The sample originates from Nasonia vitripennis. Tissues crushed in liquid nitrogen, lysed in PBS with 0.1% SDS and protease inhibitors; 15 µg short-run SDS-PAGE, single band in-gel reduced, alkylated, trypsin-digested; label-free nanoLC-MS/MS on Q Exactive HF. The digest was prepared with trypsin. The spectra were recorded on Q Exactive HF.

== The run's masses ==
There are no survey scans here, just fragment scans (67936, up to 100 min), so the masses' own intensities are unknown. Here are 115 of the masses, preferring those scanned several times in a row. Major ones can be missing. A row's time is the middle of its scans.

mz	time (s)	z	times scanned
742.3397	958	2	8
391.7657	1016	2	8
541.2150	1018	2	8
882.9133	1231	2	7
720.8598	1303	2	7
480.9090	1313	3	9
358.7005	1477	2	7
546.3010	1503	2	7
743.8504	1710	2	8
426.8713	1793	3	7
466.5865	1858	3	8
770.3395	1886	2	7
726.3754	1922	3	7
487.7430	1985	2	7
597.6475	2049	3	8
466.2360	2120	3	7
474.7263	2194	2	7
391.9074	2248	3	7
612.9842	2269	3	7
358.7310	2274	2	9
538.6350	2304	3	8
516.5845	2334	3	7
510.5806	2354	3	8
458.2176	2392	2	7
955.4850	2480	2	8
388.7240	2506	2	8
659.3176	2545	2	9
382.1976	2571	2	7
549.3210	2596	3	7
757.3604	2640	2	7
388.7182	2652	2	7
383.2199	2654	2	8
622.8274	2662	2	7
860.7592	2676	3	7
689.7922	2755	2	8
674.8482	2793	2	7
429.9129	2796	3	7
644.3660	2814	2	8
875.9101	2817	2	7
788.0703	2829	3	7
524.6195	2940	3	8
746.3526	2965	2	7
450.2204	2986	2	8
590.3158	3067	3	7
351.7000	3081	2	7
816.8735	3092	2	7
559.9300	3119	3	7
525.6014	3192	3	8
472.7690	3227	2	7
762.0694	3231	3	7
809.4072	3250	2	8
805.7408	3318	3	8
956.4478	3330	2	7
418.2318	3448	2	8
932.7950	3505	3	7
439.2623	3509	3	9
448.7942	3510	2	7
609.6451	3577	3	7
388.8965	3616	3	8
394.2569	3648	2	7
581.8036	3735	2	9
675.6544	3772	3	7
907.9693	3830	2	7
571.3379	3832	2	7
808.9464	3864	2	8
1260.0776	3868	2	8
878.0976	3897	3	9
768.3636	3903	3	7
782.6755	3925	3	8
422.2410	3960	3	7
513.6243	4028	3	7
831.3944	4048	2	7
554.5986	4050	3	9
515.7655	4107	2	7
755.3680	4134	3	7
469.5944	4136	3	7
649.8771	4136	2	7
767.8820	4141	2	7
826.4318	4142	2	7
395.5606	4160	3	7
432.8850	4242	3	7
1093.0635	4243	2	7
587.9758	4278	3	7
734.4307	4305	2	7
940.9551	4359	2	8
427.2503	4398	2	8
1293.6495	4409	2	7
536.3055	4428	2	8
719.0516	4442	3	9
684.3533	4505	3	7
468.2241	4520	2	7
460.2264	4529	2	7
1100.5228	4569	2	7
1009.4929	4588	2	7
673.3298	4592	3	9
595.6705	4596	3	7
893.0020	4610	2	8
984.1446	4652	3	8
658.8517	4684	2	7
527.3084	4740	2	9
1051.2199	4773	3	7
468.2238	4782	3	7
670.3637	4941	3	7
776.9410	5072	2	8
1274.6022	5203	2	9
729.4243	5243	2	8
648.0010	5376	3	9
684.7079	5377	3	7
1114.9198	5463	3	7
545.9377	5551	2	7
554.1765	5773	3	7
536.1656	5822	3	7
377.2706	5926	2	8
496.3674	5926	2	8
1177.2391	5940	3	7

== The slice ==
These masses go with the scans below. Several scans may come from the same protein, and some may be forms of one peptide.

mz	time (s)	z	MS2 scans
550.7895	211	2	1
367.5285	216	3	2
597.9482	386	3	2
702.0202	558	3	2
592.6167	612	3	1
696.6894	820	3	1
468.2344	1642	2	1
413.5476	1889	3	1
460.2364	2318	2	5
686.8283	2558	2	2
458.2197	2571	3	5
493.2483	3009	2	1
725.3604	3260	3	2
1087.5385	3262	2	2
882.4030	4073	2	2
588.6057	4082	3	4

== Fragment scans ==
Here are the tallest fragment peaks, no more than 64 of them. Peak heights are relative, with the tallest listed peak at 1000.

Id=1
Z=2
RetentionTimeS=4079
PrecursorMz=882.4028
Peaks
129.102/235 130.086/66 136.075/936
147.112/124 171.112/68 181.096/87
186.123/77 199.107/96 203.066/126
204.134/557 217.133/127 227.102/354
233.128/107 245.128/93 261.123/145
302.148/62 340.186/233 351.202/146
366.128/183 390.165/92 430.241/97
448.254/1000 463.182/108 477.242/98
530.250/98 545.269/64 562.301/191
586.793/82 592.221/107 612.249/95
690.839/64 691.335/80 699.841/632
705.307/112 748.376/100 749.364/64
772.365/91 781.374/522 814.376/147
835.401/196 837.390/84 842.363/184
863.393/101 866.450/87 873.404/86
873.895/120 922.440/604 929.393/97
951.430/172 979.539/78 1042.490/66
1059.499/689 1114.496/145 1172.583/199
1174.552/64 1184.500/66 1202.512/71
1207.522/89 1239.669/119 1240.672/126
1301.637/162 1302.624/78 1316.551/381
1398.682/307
Ion assignments: y_1 at 147.112, y_2 at 204.134, y_3 at 351.202, y_4 at 448.254, y_5 at 562.301, y_6 at 748.376, y_7 at 835.401, y_8 at 922.440, y_9 at 1059.499, y_9 2+ at 530.250, y_10 at 1172.583, y_10 2+ at 586.793, y_11 at 1301.637, y_12 at 1398.682, y_12 2+ at 699.841, y_13 2+ at 781.374, b_2 at 203.066, b_3 at 366.128, b_4 at 463.182, b_5 at 592.221, b_6 at 705.307, b_7 at 842.363, b_8 at 929.393, b_10 at 1202.512, b_11 at 1316.551, y_1-H2O at 129.102, y_1-NH3 at 130.086, y_2-H2O at 186.123, y_4-H2O at 430.241, y_5-NH3 at 545.269, y_12-H2O 2+ at 690.839, y_12-NH3 2+ at 691.335, y_13-H2O 2+ at 772.365, b_10-H2O at 1184.500, a_7 at 814.376, precursor-H2O 2+ at 873.404, precursor-NH3 2+ at 873.895, internal PE-CO at 199.107, internal PF-CO at 217.133, internal PE at 227.102, internal YP-CO at 233.128, internal PF at 245.128, internal YP at 261.123, internal PFG at 302.148, internal PEL at 340.186, internal YPE at 390.165, internal PELH at 477.242, imm(Y) at 136.075
Best match: SDYPELHSSWNPFGK [high]
Source protein: Myofilin (100120906, A0A7M7H4W4)

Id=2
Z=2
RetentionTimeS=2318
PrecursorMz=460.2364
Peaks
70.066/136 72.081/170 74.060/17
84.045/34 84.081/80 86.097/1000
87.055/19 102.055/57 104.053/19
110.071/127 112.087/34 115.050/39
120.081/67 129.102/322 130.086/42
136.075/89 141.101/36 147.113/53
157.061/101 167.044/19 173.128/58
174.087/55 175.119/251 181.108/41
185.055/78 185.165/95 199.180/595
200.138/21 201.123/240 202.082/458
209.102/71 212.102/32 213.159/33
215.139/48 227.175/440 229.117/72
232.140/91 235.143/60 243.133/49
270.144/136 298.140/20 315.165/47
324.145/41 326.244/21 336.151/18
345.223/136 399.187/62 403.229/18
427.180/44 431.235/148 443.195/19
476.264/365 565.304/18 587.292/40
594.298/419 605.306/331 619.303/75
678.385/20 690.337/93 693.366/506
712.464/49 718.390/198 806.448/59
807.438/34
Ion assignments: y_1 at 175.119, y_2 at 232.140, y_3 at 345.223, y_4 at 476.264, y_5 at 605.306, y_6 at 718.390, b_2 at 202.082, b_3 at 315.165, y_5-H2O at 587.292, b_2-NH3 at 185.055, b_3-NH3 at 298.140, b_4-NH3 at 427.180, a_2 at 174.087, imm(E-H2O) at 84.045, imm(L/I) at 86.097, imm(N) at 87.055, imm(E) at 102.055, imm(M) at 104.053, imm(R-NH3) at 112.087
Best match: SNLEMIGR [high]
Source protein: Myofilin (100120906, A0A7M7H4W4)
Looks chimeric with: LLVYNAAR (2+, m/z 460.27): b_2 at 227.175, b_3 at 326.244, y_4 at 431.235, y_5 at 594.298, y_6 at 693.366, y_7 at 806.448

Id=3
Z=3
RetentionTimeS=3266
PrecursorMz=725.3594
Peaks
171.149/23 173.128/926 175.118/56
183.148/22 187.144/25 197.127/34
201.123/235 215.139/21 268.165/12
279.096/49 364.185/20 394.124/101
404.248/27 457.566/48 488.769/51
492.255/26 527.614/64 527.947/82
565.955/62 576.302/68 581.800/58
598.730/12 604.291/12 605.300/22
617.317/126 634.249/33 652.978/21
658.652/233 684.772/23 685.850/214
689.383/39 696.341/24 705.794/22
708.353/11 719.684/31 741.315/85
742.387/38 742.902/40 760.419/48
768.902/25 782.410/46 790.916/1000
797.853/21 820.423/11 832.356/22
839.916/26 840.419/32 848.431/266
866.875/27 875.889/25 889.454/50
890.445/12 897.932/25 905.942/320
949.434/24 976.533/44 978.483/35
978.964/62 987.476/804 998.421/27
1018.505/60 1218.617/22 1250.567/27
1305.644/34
Ion assignments: y_1 at 175.118, y_4 at 492.255, y_7 at 820.423, y_8 at 976.533, y_8 2+ at 488.769, y_10 2+ at 581.800, y_11 2+ at 617.317, y_12 2+ at 685.850, y_13 2+ at 742.387, y_14 2+ at 790.916, y_15 2+ at 848.431, y_16 2+ at 905.942, y_17 2+ at 987.476, y_17 3+ at 658.652, b_2 at 201.123, b_3 at 364.185, b_16 2+ at 890.445, y_14-NH3 2+ at 782.410, y_15-NH3 2+ at 839.916, y_17-NH3 2+ at 978.964, a_2 at 173.128, precursor-NH3 3+ at 719.684, internal YD at 279.096, internal YDD at 394.124, internal PIHAAD at 605.300, y_15-NH3 2+ iso1 at 840.419
Best match: SIYDDPIHAADRINTPGYR [high]
Source protein: Myofilin (100120906, A0A7M7H4W4)

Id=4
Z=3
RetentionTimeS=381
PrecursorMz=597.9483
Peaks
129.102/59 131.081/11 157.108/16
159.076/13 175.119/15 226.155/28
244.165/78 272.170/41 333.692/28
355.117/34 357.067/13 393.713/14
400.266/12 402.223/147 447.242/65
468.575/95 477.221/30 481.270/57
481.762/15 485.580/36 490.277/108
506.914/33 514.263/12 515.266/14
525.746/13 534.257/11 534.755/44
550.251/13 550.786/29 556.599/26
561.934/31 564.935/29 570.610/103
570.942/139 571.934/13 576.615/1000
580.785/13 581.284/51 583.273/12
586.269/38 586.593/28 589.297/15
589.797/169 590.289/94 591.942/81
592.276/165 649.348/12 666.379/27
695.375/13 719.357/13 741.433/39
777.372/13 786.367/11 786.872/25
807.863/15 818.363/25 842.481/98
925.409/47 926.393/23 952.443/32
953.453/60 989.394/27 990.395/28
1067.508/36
Ion assignments: y_1 at 175.119, y_2 at 272.170, y_5 at 666.379, y_5 2+ at 333.692, y_6 2+ at 402.223, y_8 2+ at 515.266, y_9 2+ at 550.786, y_12 3+ at 506.914, b_2 at 159.076, b_9 at 989.394, y_1-H2O at 157.108, y_5-NH3 at 649.348, y_6-NH3 2+ at 393.713, a_2 at 131.081, precursor-CH4SO 3+ at 576.615, precursor-H2O 3+ at 591.942, precursor-NH3 3+ at 592.276, b_9 iso1 at 990.395
Best match: GTDDM(ox)RAPEHTHRPR [high]
Source protein: Myofilin (100120906, A0A7M7H4W4)
Looks chimeric with: C(cam)GHTNNIRPK (2+, m/z 598.80): y_2 at 244.165, b_3 at 355.117, y_3 at 400.266, y_6 at 741.433, y_7 at 842.481

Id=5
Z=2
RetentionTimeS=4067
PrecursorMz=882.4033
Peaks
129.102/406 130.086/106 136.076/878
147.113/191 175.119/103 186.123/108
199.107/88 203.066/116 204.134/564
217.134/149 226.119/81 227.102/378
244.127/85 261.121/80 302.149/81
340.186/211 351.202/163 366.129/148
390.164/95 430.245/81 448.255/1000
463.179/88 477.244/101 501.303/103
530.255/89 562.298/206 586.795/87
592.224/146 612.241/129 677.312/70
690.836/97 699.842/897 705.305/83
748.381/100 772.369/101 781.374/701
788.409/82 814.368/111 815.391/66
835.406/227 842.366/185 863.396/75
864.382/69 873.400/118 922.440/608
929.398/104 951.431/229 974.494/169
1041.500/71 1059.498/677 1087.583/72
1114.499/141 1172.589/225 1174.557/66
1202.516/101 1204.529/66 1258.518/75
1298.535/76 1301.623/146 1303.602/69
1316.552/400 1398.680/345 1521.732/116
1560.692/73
Same precursor as scan 1 and at about the same time. Shared peaks include scan 1's y_9, y_9 2+, y_10, y_10 2+, y_11, y_12, y_12 2+ and y_13 2+.
Ion assignments: y_1 at 147.113, y_2 at 204.134, y_3 at 351.202, y_4 at 448.255, y_5 at 562.298, y_6 at 748.381, y_7 at 835.406, y_8 at 922.440, y_9 at 1059.498, y_9 2+ at 530.255, y_10 at 1172.589, y_10 2+ at 586.795, y_11 at 1301.623, y_12 at 1398.680, y_12 2+ at 699.842, y_13 2+ at 781.374, b_2 at 203.066, b_3 at 366.129, b_4 at 463.179, b_5 at 592.224, b_6 at 705.305, b_7 at 842.366, b_8 at 929.398, b_10 at 1202.516, b_11 at 1316.552, y_1-H2O at 129.102, y_1-NH3 at 130.086, y_2-H2O at 186.123, y_4-H2O at 430.245, y_12-H2O 2+ at 690.836, y_13-H2O 2+ at 772.369, b_11-H2O at 1298.535, a_6 at 677.312, a_7 at 814.368, precursor-H2O 2+ at 873.400, internal PE-CO at 199.107, internal PE at 227.102, internal YP at 261.121, internal PFG at 302.149, internal PEL at 340.186, internal YPE at 390.164, internal PELH at 477.244, imm(Y) at 136.076
Best match: SDYPELHSSWNPFGK [high]
Source protein: Myofilin (100120906, A0A7M7H4W4)

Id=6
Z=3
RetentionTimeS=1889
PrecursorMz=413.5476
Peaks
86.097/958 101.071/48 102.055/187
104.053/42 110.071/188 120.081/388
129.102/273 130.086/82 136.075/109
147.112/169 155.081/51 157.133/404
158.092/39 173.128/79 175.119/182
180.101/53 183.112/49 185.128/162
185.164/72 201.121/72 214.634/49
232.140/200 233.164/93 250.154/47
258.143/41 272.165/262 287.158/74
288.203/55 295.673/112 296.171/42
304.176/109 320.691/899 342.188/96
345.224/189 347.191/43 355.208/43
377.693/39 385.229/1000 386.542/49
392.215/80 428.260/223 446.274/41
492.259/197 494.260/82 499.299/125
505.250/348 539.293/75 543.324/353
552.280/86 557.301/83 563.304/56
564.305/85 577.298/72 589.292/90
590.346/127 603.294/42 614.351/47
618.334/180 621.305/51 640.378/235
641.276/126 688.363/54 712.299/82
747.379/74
Relative to scan 2, the neutral mass is about 319.16 Da heavier. The peaks in common include that scan's y_1, y_2 and y_3.
Ion assignments: y_1 at 175.119, y_2 at 232.140, y_3 at 345.224, y_4 at 492.259, y_5 at 621.305, b_2 at 304.176, b_4 at 505.250, b_5 at 618.334, b_6 at 747.379, y_1-NH3 at 158.092, y_4-CH4SO at 428.260, y_5-CH4SO at 557.301, y_5-H2O at 603.294, precursor-CH4SO 3+ at 392.215, imm(L/I) at 86.097, imm(E) at 102.055, imm(M) at 104.053, imm(F) at 120.081
Best match: FRSNLEM(ox)IGR [high]
Source protein: Myofilin (100120906, A0A7M7H4W4)

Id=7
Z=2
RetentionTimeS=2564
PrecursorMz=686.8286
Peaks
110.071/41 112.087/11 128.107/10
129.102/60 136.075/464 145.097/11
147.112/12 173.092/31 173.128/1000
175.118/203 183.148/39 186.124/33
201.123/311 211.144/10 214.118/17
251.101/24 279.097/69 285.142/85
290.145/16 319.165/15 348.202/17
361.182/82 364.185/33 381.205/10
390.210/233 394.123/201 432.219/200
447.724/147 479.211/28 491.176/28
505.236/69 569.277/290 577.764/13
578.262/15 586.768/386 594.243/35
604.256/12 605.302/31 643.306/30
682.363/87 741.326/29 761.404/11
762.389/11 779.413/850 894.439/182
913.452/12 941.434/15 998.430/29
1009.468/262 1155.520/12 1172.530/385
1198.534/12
Compared with scan 3, the neutral mass is about 801.41 Da lighter. Shared peaks include scan 3's b_2, b_3 and y_1. Shifted by that mass, divided by the ion's charge: that scan's y_14 2+ to 390.210 (y_7 2+ here), y_15 2+ to 447.724 (y_8 2+ here), y_16 2+ to 505.236 (y_9 2+ here), y_17 2+ to 586.768 (y_10 2+ here).
Ion assignments: y_1 at 175.118, y_2 at 290.145, y_3 at 361.182, y_4 at 432.219, y_5 at 569.277, y_6 at 682.363, y_7 at 779.413, y_7 2+ at 390.210, y_8 at 894.439, y_8 2+ at 447.724, y_9 at 1009.468, y_9 2+ at 505.236, y_10 at 1172.530, y_10 2+ at 586.768, y_11 2+ at 643.306, b_2 at 201.123, b_3 at 364.185, b_4 at 479.211, b_5 at 594.243, b_8 at 941.434, b_11 at 1198.534, y_7-H2O at 761.404, y_7-NH3 at 762.389, y_7-H2O 2+ at 381.205, y_10-H2O 2+ at 577.764, a_2 at 173.128, internal PI-CO at 183.148, internal PI at 211.144, internal YD-CO at 251.101, internal YD at 279.097, internal PIH at 348.202, internal YDD at 394.123, internal YDDP at 491.176, internal PIHAAD at 605.302, imm(H) at 110.071, imm(R-NH3) at 112.087, imm(Y) at 136.075, y_10-H2O 2+ iso1 at 578.262
Best match: SIYDDPIHAADR [high]
Source protein: Myofilin (100120906, A0A7M7H4W4)

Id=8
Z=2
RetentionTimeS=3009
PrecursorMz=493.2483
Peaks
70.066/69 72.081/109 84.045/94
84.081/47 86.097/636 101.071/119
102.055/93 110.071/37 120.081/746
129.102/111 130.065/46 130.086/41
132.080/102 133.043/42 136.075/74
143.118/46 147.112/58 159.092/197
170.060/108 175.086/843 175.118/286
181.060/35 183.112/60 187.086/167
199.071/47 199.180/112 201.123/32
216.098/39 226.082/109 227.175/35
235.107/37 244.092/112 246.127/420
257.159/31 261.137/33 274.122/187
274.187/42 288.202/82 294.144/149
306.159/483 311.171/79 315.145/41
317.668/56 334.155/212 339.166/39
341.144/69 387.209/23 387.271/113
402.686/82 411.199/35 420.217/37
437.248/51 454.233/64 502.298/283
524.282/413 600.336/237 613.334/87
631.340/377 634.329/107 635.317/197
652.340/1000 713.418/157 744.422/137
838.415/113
Ion assignments: y_1 at 175.118, y_2 at 274.187, y_3 at 437.248, y_4 at 524.282, y_5 at 652.340, y_6 at 838.415, b_2 at 334.155, y_2-NH3 at 257.159, y_5-H2O at 634.329, y_5-NH3 at 635.317, y_5-H2O 2+ at 317.668, y_6-NH3 2+ at 411.199, a_2 at 306.159, internal QS at 216.098, internal WQ at 315.145, imm(V) at 72.081, imm(Q-NH3) at 84.045, imm(Q) at 101.071, imm(F) at 120.081, imm(Y) at 136.075, imm(W) at 159.092
Best match: FWQSYVR [high]
Source protein: Myofilin (100120906, A0A7M7H4W4)

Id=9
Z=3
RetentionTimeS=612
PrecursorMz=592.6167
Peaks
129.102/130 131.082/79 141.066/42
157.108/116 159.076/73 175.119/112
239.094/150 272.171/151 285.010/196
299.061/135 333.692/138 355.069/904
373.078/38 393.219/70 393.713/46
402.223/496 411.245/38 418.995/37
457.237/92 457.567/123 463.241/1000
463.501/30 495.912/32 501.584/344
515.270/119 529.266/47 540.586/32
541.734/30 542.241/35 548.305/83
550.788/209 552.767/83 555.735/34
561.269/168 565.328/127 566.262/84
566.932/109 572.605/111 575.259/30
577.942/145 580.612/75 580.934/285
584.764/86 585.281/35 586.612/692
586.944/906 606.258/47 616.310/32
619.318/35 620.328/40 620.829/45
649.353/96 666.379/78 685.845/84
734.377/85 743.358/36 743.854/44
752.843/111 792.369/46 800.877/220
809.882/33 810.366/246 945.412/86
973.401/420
Relative to scan 4, this peptide measures about 15.99 Da lighter. Shared peaks include that scan's b_2, y_1, y_2, y_5, y_5 2+, y_6 2+, y_8 2+ and y_9 2+. Moved by the same mass, divided by the ion's charge: that scan's b_9 to 973.401, y_12 3+ to 501.584.
Ion assignments: y_1 at 175.119, y_2 at 272.171, y_4 at 565.328, y_5 at 666.379, y_5 2+ at 333.692, y_6 2+ at 402.223, y_8 2+ at 515.270, y_9 2+ at 550.788, y_12 3+ at 501.584, b_2 at 159.076, b_9 at 973.401, b_10 2+ at 555.735, b_11 2+ at 606.258, b_13 2+ at 752.843, y_1-H2O at 157.108, y_3-NH3 at 411.245, y_4-NH3 at 548.305, y_5-NH3 at 649.353, y_6-H2O 2+ at 393.219, y_10-NH3 2+ at 620.328, y_11-NH3 2+ at 685.845, y_12-NH3 2+ at 743.358, y_13-NH3 2+ at 800.877, b_2-H2O at 141.066, a_2 at 131.082, a_9 at 945.412, precursor-H2O 3+ at 586.612, precursor-NH3 3+ at 586.944, y_10-NH3 2+ iso1 at 620.829, y_12-NH3 2+ iso1 at 743.854
Best match: GTDDMRAPEHTHRPR [high]
Source protein: Myofilin (100120906, A0A7M7H4W4)

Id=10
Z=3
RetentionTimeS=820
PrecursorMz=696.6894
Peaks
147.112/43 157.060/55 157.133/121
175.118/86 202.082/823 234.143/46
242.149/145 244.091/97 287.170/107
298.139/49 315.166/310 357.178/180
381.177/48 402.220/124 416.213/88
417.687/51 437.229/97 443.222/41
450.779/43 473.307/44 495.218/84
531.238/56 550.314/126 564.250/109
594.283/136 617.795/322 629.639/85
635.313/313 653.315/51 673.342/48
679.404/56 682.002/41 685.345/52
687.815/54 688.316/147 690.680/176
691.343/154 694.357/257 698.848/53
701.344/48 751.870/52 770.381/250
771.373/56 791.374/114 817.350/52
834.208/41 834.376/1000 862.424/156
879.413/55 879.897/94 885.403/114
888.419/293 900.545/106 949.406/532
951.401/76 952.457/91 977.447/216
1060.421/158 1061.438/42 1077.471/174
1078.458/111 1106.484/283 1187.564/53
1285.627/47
Relative to scan 9, this peptide measures about 312.22 Da heavier. Shared peaks include scan 9's y_1 and y_6 2+. Shifted by that mass: scan 9's b_9 to 1285.627 (b_12 here).
Ion assignments: y_1 at 175.118, y_6 2+ at 402.220, y_11 2+ at 694.357, y_12 2+ at 751.870, y_15 2+ at 888.419, y_16 2+ at 952.457, y_16 3+ at 635.313, b_7 at 701.344, b_12 at 1285.627, y_11-H2O 2+ at 685.345, y_15-H2O 2+ at 879.413, y_15-NH3 2+ at 879.897, a_2 at 157.133, precursor-H2O 3+ at 690.680
Best match: ALKGTDDMRAPEHTHRPR [fairly high]
Source protein: Myofilin (100120906, A0A7M7H4W4)
Looks chimeric with: SAKEDANIC(cam)TQR (2+, m/z 696.83): b_3 at 287.170, b_4 at 416.213, b_5 at 531.238, y_4 at 564.250, y_6 at 791.374, y_8 at 977.447, y_9 at 1106.484

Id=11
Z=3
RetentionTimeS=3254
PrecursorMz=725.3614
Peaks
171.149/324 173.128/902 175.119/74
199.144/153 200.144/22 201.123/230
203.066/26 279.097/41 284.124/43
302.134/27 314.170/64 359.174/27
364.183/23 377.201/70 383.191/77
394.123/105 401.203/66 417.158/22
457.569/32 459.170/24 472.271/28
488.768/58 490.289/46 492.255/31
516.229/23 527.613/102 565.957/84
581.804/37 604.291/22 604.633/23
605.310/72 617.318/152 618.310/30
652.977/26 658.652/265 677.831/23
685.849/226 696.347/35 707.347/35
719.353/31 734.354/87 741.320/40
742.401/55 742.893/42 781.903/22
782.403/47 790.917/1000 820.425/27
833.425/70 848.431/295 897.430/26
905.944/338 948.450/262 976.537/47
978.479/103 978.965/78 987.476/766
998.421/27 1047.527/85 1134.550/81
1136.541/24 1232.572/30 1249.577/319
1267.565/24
Same precursor as scan 3 and at about the same time. The peaks in common include that scan's y_11 2+, y_12 2+, y_13 2+, y_14 2+, y_15 2+, y_16 2+, y_17 2+ and y_17 3+.
Ion assignments: y_1 at 175.119, y_4 at 492.255, y_6 at 707.347, y_7 at 820.425, y_8 at 976.537, y_8 2+ at 488.768, y_10 2+ at 581.804, y_11 2+ at 617.318, y_12 2+ at 685.849, y_13 2+ at 742.401, y_14 2+ at 790.917, y_15 2+ at 848.431, y_16 2+ at 905.944, y_17 2+ at 987.476, y_17 3+ at 658.652, y_18 3+ at 696.347, b_2 at 201.123, b_3 at 364.183, b_12 2+ at 677.831, b_13 2+ at 734.354, y_14-H2O 2+ at 781.903, y_14-NH3 2+ at 782.403, y_16-NH3 2+ at 897.430, y_17-H2O 2+ at 978.479, y_17-NH3 2+ at 978.965, a_2 at 173.128, precursor-H2O 3+ at 719.353, internal YD at 279.097, internal YDD at 394.123
Best match: SIYDDPIHAADRINTPGYR [high]
Source protein: Myofilin (100120906, A0A7M7H4W4)
Looks chimeric with: VVDSVDVEDITEK (2+, m/z 724.36): b_2 at 199.144, b_3 at 314.170, y_3 at 377.201, b_4 at 401.203, y_4 at 490.289, y_5 at 605.310, y_7 at 833.425, y_8 at 948.450, y_10 at 1134.550, y_11 at 1249.577

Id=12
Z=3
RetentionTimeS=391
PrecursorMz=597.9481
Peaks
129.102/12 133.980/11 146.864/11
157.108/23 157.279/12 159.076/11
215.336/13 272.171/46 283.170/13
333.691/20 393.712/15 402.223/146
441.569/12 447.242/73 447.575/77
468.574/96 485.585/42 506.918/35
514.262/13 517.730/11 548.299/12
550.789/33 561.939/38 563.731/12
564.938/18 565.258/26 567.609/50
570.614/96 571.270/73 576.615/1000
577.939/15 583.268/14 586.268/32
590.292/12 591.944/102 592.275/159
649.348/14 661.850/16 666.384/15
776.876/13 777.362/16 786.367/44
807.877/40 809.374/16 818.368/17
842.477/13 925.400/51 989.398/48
Same precursor as scan 4 and at about the same time. The peaks in common include that scan's b_2, b_9, y_2, y_5, y_5 2+, y_6 2+, y_9 2+ and y_12 3+.
Ion assignments: y_2 at 272.171, y_4 2+ at 283.170, y_5 at 666.384, y_5 2+ at 333.691, y_6 2+ at 402.223, y_9 2+ at 550.789, y_12 3+ at 506.918, b_2 at 159.076, b_9 at 989.398, b_10 2+ at 563.731, b_14 2+ at 809.374, y_1-H2O at 157.108, y_4-NH3 at 548.299, y_5-NH3 at 649.348, y_6-NH3 2+ at 393.712, b_9-CH4SO at 925.400, precursor-CH4SO 3+ at 576.615, precursor-H2O 3+ at 591.944, precursor-NH3 3+ at 592.275
Best match: GTDDM(ox)RAPEHTHRPR [high]
Source protein: Myofilin (100120906, A0A7M7H4W4)

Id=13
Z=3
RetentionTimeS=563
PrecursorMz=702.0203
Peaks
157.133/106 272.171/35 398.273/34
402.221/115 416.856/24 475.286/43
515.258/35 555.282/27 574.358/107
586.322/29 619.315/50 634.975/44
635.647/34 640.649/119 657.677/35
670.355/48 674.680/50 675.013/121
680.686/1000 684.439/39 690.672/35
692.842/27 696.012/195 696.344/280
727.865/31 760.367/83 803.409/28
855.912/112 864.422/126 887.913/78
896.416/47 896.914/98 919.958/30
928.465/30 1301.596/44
Compared with scan 10, this peptide measures about 15.99 Da heavier. The peaks in common include scan 10's y_6 2+. Shifted by that mass, divided by the ion's charge: scan 10's y_15 2+ to 896.416, y_16 3+ to 640.649.
Ion assignments: y_2 at 272.171, y_6 2+ at 402.221, y_15 2+ at 896.416, y_16 3+ at 640.649, b_6 at 586.322, y_15-CH4SO 2+ at 864.422, a_2 at 157.133, precursor-CH4SO 3+ at 680.686, precursor-H2O 3+ at 696.012, precursor-NH3 3+ at 696.344, y_15 2+ iso1 at 896.914
Best match: ALKGTDDM(ox)RAPEHTHRPR [low]
Source protein: Myofilin (100120906, A0A7M7H4W4), if the peptide is right

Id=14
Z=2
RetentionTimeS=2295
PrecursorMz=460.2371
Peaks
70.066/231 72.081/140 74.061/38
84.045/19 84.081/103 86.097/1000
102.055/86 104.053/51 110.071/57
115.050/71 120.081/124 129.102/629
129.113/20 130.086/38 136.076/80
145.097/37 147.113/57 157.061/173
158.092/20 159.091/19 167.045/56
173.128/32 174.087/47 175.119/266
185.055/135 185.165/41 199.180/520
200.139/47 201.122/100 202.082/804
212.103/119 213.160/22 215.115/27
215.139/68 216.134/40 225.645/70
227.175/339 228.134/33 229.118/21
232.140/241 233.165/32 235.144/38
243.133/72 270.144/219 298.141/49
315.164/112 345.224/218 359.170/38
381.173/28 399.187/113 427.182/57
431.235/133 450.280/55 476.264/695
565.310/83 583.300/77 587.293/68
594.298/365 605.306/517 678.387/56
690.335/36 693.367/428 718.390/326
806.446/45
The same precursor as scan 2 and at about the same time. The peaks in common include scan 2's b_2, b_3, y_1, y_2, y_3, y_4, y_5 and y_6.
Ion assignments: y_1 at 175.119, y_2 at 232.140, y_3 at 345.224, y_4 at 476.264, y_5 at 605.306, y_6 at 718.390, b_2 at 202.082, b_3 at 315.164, y_1-NH3 at 158.092, y_2-NH3 at 215.115, y_5-H2O at 587.293, b_2-NH3 at 185.055, b_3-NH3 at 298.141, b_4-NH3 at 427.182, a_2 at 174.087, internal NL-CO at 200.139, internal LE-CO at 215.139, internal NL at 228.134, internal LE at 243.133, imm(E-H2O) at 84.045, imm(L/I) at 86.097, imm(E) at 102.055, imm(M) at 104.053, imm(R) at 129.113
Best match: SNLEMIGR [high]
Source protein: Myofilin (100120906, A0A7M7H4W4)
Looks chimeric with: LLVYNAAR (2+, m/z 460.27): b_2 at 227.175, y_4 at 431.235, y_5 at 594.298, y_6 at 693.367, y_7 at 806.446

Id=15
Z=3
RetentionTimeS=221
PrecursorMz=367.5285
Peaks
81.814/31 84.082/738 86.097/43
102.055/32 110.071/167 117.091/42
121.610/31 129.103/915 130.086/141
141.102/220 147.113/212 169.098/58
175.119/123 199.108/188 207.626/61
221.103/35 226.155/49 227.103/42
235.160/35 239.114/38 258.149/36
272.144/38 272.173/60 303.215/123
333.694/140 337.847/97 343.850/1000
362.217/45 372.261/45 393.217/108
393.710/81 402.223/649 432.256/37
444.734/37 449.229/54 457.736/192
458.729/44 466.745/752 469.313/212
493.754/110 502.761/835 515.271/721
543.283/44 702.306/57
Relative to scan 9, the neutral mass is about 675.26 Da lighter. Shared peaks include scan 9's y_1, y_2, y_5 2+, y_6 2+ and y_8 2+.
Ion assignments: y_1 at 175.119, y_2 at 272.173, y_5 2+ at 333.694, y_6 2+ at 402.223, y_7 2+ at 466.745, y_8 2+ at 515.271, y_8 3+ at 343.850, b_2 at 169.098, y_6-H2O 2+ at 393.217, y_6-NH3 2+ at 393.710, y_7-H2O 2+ at 457.736, a_2 at 141.102, imm(E) at 102.055, imm(H) at 110.071
Best match: APEHTHRPR [high]
Source protein: Myofilin (100120906, A0A7M7H4W4)

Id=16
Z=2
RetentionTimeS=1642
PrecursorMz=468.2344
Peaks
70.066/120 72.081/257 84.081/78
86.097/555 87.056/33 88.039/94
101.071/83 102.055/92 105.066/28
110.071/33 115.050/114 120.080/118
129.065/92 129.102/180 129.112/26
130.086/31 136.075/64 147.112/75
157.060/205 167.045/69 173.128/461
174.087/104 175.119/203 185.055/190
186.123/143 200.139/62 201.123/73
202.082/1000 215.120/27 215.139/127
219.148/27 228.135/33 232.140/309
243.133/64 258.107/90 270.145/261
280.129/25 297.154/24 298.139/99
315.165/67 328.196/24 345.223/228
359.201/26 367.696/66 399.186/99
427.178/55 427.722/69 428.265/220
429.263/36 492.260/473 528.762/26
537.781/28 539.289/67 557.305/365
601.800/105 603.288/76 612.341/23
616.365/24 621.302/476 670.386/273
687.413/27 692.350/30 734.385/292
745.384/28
Relative to scan 14, this peptide measures about 15.99 Da heavier. Recurring here: that scan's b_2, b_3, y_1, y_2 and y_3. Shifted by that mass: that scan's y_4 to 492.260, y_5 to 621.302, y_6 to 734.385.
Ion assignments: y_1 at 175.119, y_2 at 232.140, y_3 at 345.223, y_4 at 492.260, y_5 at 621.302, y_6 at 734.385, y_6 2+ at 367.696, b_2 at 202.082, b_3 at 315.165, y_3-NH3 at 328.196, y_5-CH4SO at 557.305, y_5-H2O at 603.288, y_6-CH4SO at 670.386, b_2-NH3 at 185.055, b_3-H2O at 297.154, b_3-NH3 at 298.139, b_4-NH3 at 427.178, a_2 at 174.087, internal NL-CO at 200.139, internal LE-CO at 215.139, internal NL at 228.135, internal LE at 243.133, imm(L/I) at 86.097, imm(N) at 87.056, imm(E) at 102.055, imm(R) at 129.112
Best match: SNLEM(ox)IGR [high]
Source protein: Myofilin (100120906, A0A7M7H4W4)

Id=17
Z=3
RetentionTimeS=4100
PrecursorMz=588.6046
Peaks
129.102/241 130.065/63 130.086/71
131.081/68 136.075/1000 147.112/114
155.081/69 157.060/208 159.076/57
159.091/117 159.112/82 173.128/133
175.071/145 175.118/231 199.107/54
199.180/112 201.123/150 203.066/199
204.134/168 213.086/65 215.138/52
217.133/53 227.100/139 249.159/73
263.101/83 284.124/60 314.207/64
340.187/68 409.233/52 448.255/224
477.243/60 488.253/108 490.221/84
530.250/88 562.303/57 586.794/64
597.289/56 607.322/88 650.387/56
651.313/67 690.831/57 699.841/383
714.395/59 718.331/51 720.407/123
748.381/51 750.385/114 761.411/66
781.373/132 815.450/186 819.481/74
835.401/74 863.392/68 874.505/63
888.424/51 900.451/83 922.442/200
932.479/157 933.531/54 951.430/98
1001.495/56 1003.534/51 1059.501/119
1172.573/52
Same neutral mass as scan 5, in a different charge state. Shared peaks include that scan's y_7, y_8, y_9, y_9 2+, y_10, y_10 2+, y_12 2+ and y_13 2+.
Ion assignments: y_1 at 147.112, y_2 at 204.134, y_4 at 448.255, y_5 at 562.303, y_6 at 748.381, y_7 at 835.401, y_8 at 922.442, y_9 at 1059.501, y_9 2+ at 530.250, y_10 at 1172.573, y_10 2+ at 586.794, y_11 2+ at 651.313, y_12 2+ at 699.841, y_13 2+ at 781.373, b_2 at 203.066, y_1-H2O at 129.102, y_1-NH3 at 130.086, y_12-H2O 2+ at 690.831, a_2 at 175.071, internal PE-CO at 199.107, internal PE at 227.100, internal PEL at 340.187, internal PELH at 477.243, imm(Y) at 136.075, imm(W) at 159.091
Best match: SDYPELHSSWNPFGK [high]
Source protein: Myofilin (100120906, A0A7M7H4W4)

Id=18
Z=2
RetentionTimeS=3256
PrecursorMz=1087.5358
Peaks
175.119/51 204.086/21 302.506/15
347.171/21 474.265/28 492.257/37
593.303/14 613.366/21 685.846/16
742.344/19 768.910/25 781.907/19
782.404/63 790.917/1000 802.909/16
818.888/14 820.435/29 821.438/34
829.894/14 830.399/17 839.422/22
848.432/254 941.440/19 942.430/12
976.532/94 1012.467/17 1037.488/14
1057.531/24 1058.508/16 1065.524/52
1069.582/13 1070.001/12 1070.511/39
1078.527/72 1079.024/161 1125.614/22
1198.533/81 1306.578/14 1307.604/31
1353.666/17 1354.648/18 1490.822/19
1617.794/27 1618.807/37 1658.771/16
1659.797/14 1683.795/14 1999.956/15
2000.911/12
Same neutral mass as scan 3, in a different charge state and at about the same time. The peaks in common include scan 3's y_1, y_4, y_7, y_8, y_12 2+, y_14 2+ and y_15 2+.
Ion assignments: y_1 at 175.119, y_4 at 492.257, y_5 at 593.303, y_7 at 820.435, y_8 at 976.532, y_12 2+ at 685.846, y_14 2+ at 790.917, y_15 2+ at 848.432, b_8 at 941.440, b_9 at 1012.467, b_11 at 1198.533, b_12 at 1354.648, b_18 at 1999.956, y_12-NH3 at 1353.666, y_14-H2O 2+ at 781.907, y_14-NH3 2+ at 782.404, y_15-H2O 2+ at 839.422, precursor-H2O 2+ at 1078.527, precursor-NH3 2+ at 1079.024
Best match: SIYDDPIHAADRINTPGYR [high]
Source protein: Myofilin (100120906, A0A7M7H4W4)

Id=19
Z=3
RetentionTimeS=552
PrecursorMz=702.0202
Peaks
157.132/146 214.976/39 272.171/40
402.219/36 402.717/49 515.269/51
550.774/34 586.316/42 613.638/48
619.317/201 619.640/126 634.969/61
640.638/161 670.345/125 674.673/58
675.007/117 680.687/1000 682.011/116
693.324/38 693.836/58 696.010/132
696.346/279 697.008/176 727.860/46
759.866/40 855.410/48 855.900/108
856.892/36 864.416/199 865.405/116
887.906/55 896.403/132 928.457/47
Against scan 10, this peptide measures about 15.99 Da heavier. Shared peaks include scan 10's y_6 2+. Shifted by that mass, divided by the ion's charge: scan 10's y_12 2+ to 759.866, y_15 2+ to 896.403.
Ion assignments: y_2 at 272.171, y_6 2+ at 402.219, y_8 2+ at 515.269, y_12 2+ at 759.866, y_15 2+ at 896.403, b_6 at 586.316, y_11-NH3 2+ at 693.836, y_15-CH4SO 2+ at 864.416, y_15-NH3 2+ at 887.906, a_2 at 157.132, precursor-CH4SO 3+ at 680.687, precursor-H2O 3+ at 696.010, precursor-NH3 3+ at 696.346
Best match: ALKGTDDM(ox)RAPEHTHRPR [fairly high]
Source protein: Myofilin (100120906, A0A7M7H4W4)

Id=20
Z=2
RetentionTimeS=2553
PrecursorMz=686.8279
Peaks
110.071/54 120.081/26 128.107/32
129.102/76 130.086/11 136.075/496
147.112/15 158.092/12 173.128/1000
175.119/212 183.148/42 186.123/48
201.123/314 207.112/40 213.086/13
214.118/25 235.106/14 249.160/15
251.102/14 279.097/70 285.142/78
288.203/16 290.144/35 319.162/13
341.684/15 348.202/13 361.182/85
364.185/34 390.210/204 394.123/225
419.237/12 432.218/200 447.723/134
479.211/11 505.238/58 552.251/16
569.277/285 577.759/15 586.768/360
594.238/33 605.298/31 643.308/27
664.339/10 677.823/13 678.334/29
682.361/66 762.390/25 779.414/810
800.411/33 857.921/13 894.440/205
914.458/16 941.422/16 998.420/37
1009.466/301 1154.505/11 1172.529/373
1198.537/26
Same precursor as scan 7 and at about the same time. Shared peaks include scan 7's y_7 2+, y_8, y_8 2+, y_9, y_9 2+, y_10, y_10 2+ and y_11 2+.
Ion assignments: y_1 at 175.119, y_2 at 290.144, y_3 at 361.182, y_4 at 432.218, y_5 at 569.277, y_6 at 682.361, y_6 2+ at 341.684, y_7 at 779.414, y_7 2+ at 390.210, y_8 at 894.440, y_8 2+ at 447.723, y_9 at 1009.466, y_9 2+ at 505.238, y_10 at 1172.529, y_10 2+ at 586.768, y_11 2+ at 643.308, b_2 at 201.123, b_3 at 364.185, b_4 at 479.211, b_5 at 594.238, b_11 at 1198.537, y_1-NH3 at 158.092, y_5-NH3 at 552.251, y_7-NH3 at 762.390, y_10-H2O 2+ at 577.759, a_2 at 173.128, precursor-H2O 2+ at 677.823, internal DP at 213.086, internal YD-CO at 251.102, internal YD at 279.097, internal PIH at 348.202, internal YDD at 394.123, internal PIHA at 419.237, internal PIHAAD at 605.298, imm(H) at 110.071, imm(Y) at 136.075
Best match: SIYDDPIHAADR [high]
Source protein: Myofilin (100120906, A0A7M7H4W4)

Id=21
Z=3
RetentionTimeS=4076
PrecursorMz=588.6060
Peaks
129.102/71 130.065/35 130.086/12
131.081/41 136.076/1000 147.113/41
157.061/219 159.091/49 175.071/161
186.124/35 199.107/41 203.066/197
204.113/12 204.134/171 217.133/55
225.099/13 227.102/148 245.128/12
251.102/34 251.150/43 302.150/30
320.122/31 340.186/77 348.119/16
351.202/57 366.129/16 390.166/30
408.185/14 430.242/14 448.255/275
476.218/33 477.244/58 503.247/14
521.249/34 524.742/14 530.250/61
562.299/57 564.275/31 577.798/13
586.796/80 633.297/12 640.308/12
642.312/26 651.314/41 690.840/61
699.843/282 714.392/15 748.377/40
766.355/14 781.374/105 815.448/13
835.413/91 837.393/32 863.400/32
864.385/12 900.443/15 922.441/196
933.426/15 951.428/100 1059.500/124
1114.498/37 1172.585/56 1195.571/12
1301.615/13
Same neutral mass as scan 5, in a different charge state and at about the same time. Recurring here: scan 5's y_8, y_9, y_9 2+, y_10, y_10 2+, y_11, y_12 2+ and y_13 2+.
Ion assignments: y_1 at 147.113, y_2 at 204.134, y_3 at 351.202, y_4 at 448.255, y_5 at 562.299, y_6 at 748.377, y_7 at 835.413, y_8 at 922.441, y_9 at 1059.500, y_9 2+ at 530.250, y_10 at 1172.585, y_10 2+ at 586.796, y_11 at 1301.615, y_11 2+ at 651.314, y_12 2+ at 699.843, y_13 2+ at 781.374, b_2 at 203.066, b_3 at 366.129, y_1-H2O at 129.102, y_1-NH3 at 130.086, y_2-H2O at 186.124, y_4-H2O at 430.242, y_9-H2O 2+ at 521.249, y_11-H2O 2+ at 642.312, y_12-H2O 2+ at 690.840, b_3-H2O at 348.119, a_2 at 175.071, internal PE-CO at 199.107, internal PF-CO at 217.133, internal HS at 225.099, internal PE at 227.102, internal PF at 245.128, internal LH at 251.150, internal PFG at 302.150, internal PEL at 340.186, internal YPE at 390.166, internal PELH at 477.244, internal YPEL at 503.247, internal PELHS at 564.275, imm(Y) at 136.076, imm(W) at 159.091
Best match: SDYPELHSSWNPFGK [high]
Source protein: Myofilin (100120906, A0A7M7H4W4)

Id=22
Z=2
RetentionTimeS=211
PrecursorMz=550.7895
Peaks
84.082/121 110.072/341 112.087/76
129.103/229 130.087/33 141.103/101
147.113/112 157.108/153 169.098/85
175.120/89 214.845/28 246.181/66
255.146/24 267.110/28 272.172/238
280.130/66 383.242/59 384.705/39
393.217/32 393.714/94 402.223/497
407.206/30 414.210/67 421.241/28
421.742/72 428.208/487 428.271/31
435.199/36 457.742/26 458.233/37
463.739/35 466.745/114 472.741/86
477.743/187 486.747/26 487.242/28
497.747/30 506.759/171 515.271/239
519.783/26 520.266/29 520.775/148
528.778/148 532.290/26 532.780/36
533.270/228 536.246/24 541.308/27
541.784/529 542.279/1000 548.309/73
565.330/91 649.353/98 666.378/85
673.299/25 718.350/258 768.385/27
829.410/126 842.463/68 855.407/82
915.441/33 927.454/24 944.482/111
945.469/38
Same neutral mass as scan 15, at another charge and at about the same time. Shared peaks include scan 15's b_2, y_1, y_2, y_6 2+, y_7 2+ and y_8 2+.
Ion assignments: y_1 at 175.120, y_2 at 272.172, y_3 at 428.271, y_4 at 565.330, y_5 at 666.378, y_6 2+ at 402.223, y_7 2+ at 466.745, y_8 2+ at 515.271, b_2 at 169.098, b_4 at 435.199, b_5 at 536.246, b_6 at 673.299, b_7 at 829.410, b_8 2+ at 463.739, y_1-H2O at 157.108, y_2-NH3 at 255.146, y_4-NH3 at 548.309, y_5-NH3 at 649.353, y_6-H2O 2+ at 393.217, y_6-NH3 2+ at 393.714, y_7-NH3 at 915.441, y_7-H2O 2+ at 457.742, y_7-NH3 2+ at 458.233, y_8-NH3 2+ at 506.759, b_3-H2O at 280.130, a_2 at 141.103, a_4 at 407.206, precursor-H2O 2+ at 541.784, precursor-NH3 2+ at 542.279, internal EH at 267.110, imm(H) at 110.072, imm(R-NH3) at 112.087
Best match: APEHTHRPR [high]
Source protein: Myofilin (100120906, A0A7M7H4W4)

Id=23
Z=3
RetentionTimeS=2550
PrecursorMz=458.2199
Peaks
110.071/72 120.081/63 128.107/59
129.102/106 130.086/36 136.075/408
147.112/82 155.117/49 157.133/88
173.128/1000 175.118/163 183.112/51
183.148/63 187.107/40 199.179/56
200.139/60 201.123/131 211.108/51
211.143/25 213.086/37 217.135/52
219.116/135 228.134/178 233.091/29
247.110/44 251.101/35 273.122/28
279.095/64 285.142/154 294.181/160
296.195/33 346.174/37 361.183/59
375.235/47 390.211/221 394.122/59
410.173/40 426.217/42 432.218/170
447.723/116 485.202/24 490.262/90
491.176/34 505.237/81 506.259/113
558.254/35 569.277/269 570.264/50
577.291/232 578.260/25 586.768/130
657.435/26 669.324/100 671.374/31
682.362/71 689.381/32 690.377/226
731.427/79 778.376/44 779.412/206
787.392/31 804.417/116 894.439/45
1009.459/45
Same neutral mass as scan 20, at another charge and at about the same time. Shared peaks include that scan's y_6, y_7, y_7 2+, y_8, y_8 2+, y_9, y_9 2+ and y_10 2+.
Ion assignments: y_1 at 175.118, y_3 at 361.183, y_4 at 432.218, y_5 at 569.277, y_5 2+ at 285.142, y_6 at 682.362, y_7 at 779.412, y_7 2+ at 390.211, y_8 at 894.439, y_8 2+ at 447.723, y_9 at 1009.459, y_9 2+ at 505.237, y_10 2+ at 586.768, b_2 at 201.123, y_10-NH3 2+ at 578.260, b_2-H2O at 183.112, b_3-H2O at 346.174, a_2 at 173.128, internal PI-CO at 183.148, internal PI at 211.143, internal DP at 213.086, internal YD-CO at 251.101, internal YD at 279.095, internal YDD at 394.122, internal YDDP at 491.176, imm(H) at 110.071, imm(Y) at 136.075
Best match: SIYDDPIHAADR [high]
Source protein: Myofilin (100120906, A0A7M7H4W4)

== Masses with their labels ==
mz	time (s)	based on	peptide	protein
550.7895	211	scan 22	APEHTHRPR	Myofilin (A0A7M7H4W4)
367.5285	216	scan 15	APEHTHRPR	Myofilin (A0A7M7H4W4)
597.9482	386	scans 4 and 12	GTDDM(ox)RAPEHTHRPR	Myofilin (A0A7M7H4W4)
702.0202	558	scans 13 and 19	ALKGTDDM(ox)RAPEHTHRPR	Myofilin (A0A7M7H4W4)
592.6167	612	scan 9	GTDDMRAPEHTHRPR	Myofilin (A0A7M7H4W4)
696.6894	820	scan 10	ALKGTDDMRAPEHTHRPR	Myofilin (A0A7M7H4W4)
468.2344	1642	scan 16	SNLEM(ox)IGR	Myofilin (A0A7M7H4W4)
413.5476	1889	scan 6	FRSNLEM(ox)IGR	Myofilin (A0A7M7H4W4)
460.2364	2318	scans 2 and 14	SNLEMIGR	Myofilin (A0A7M7H4W4)
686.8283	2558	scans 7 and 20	SIYDDPIHAADR	Myofilin (A0A7M7H4W4)
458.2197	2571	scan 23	SIYDDPIHAADR	Myofilin (A0A7M7H4W4)
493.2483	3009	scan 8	FWQSYVR	Myofilin (A0A7M7H4W4)
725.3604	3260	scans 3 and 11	SIYDDPIHAADRINTPGYR	Myofilin (A0A7M7H4W4)
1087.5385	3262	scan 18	SIYDDPIHAADRINTPGYR	Myofilin (A0A7M7H4W4)
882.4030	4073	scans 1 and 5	SDYPELHSSWNPFGK	Myofilin (A0A7M7H4W4)
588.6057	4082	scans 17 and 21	SDYPELHSSWNPFGK	Myofilin (A0A7M7H4W4)

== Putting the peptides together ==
- Scans 1, 2, 3, 4, 5, 6, 7, 8, 9, 10, 11, 12, 14, 15, 16, 17, 18, 19, 20, 21, 22 and 23: 9 peptides of Myofilin (100120906, A0A7M7H4W4). These scans cover residues 5-14, 24-48 and 53-86 of its 276 residues. Scan 13 may belong here too.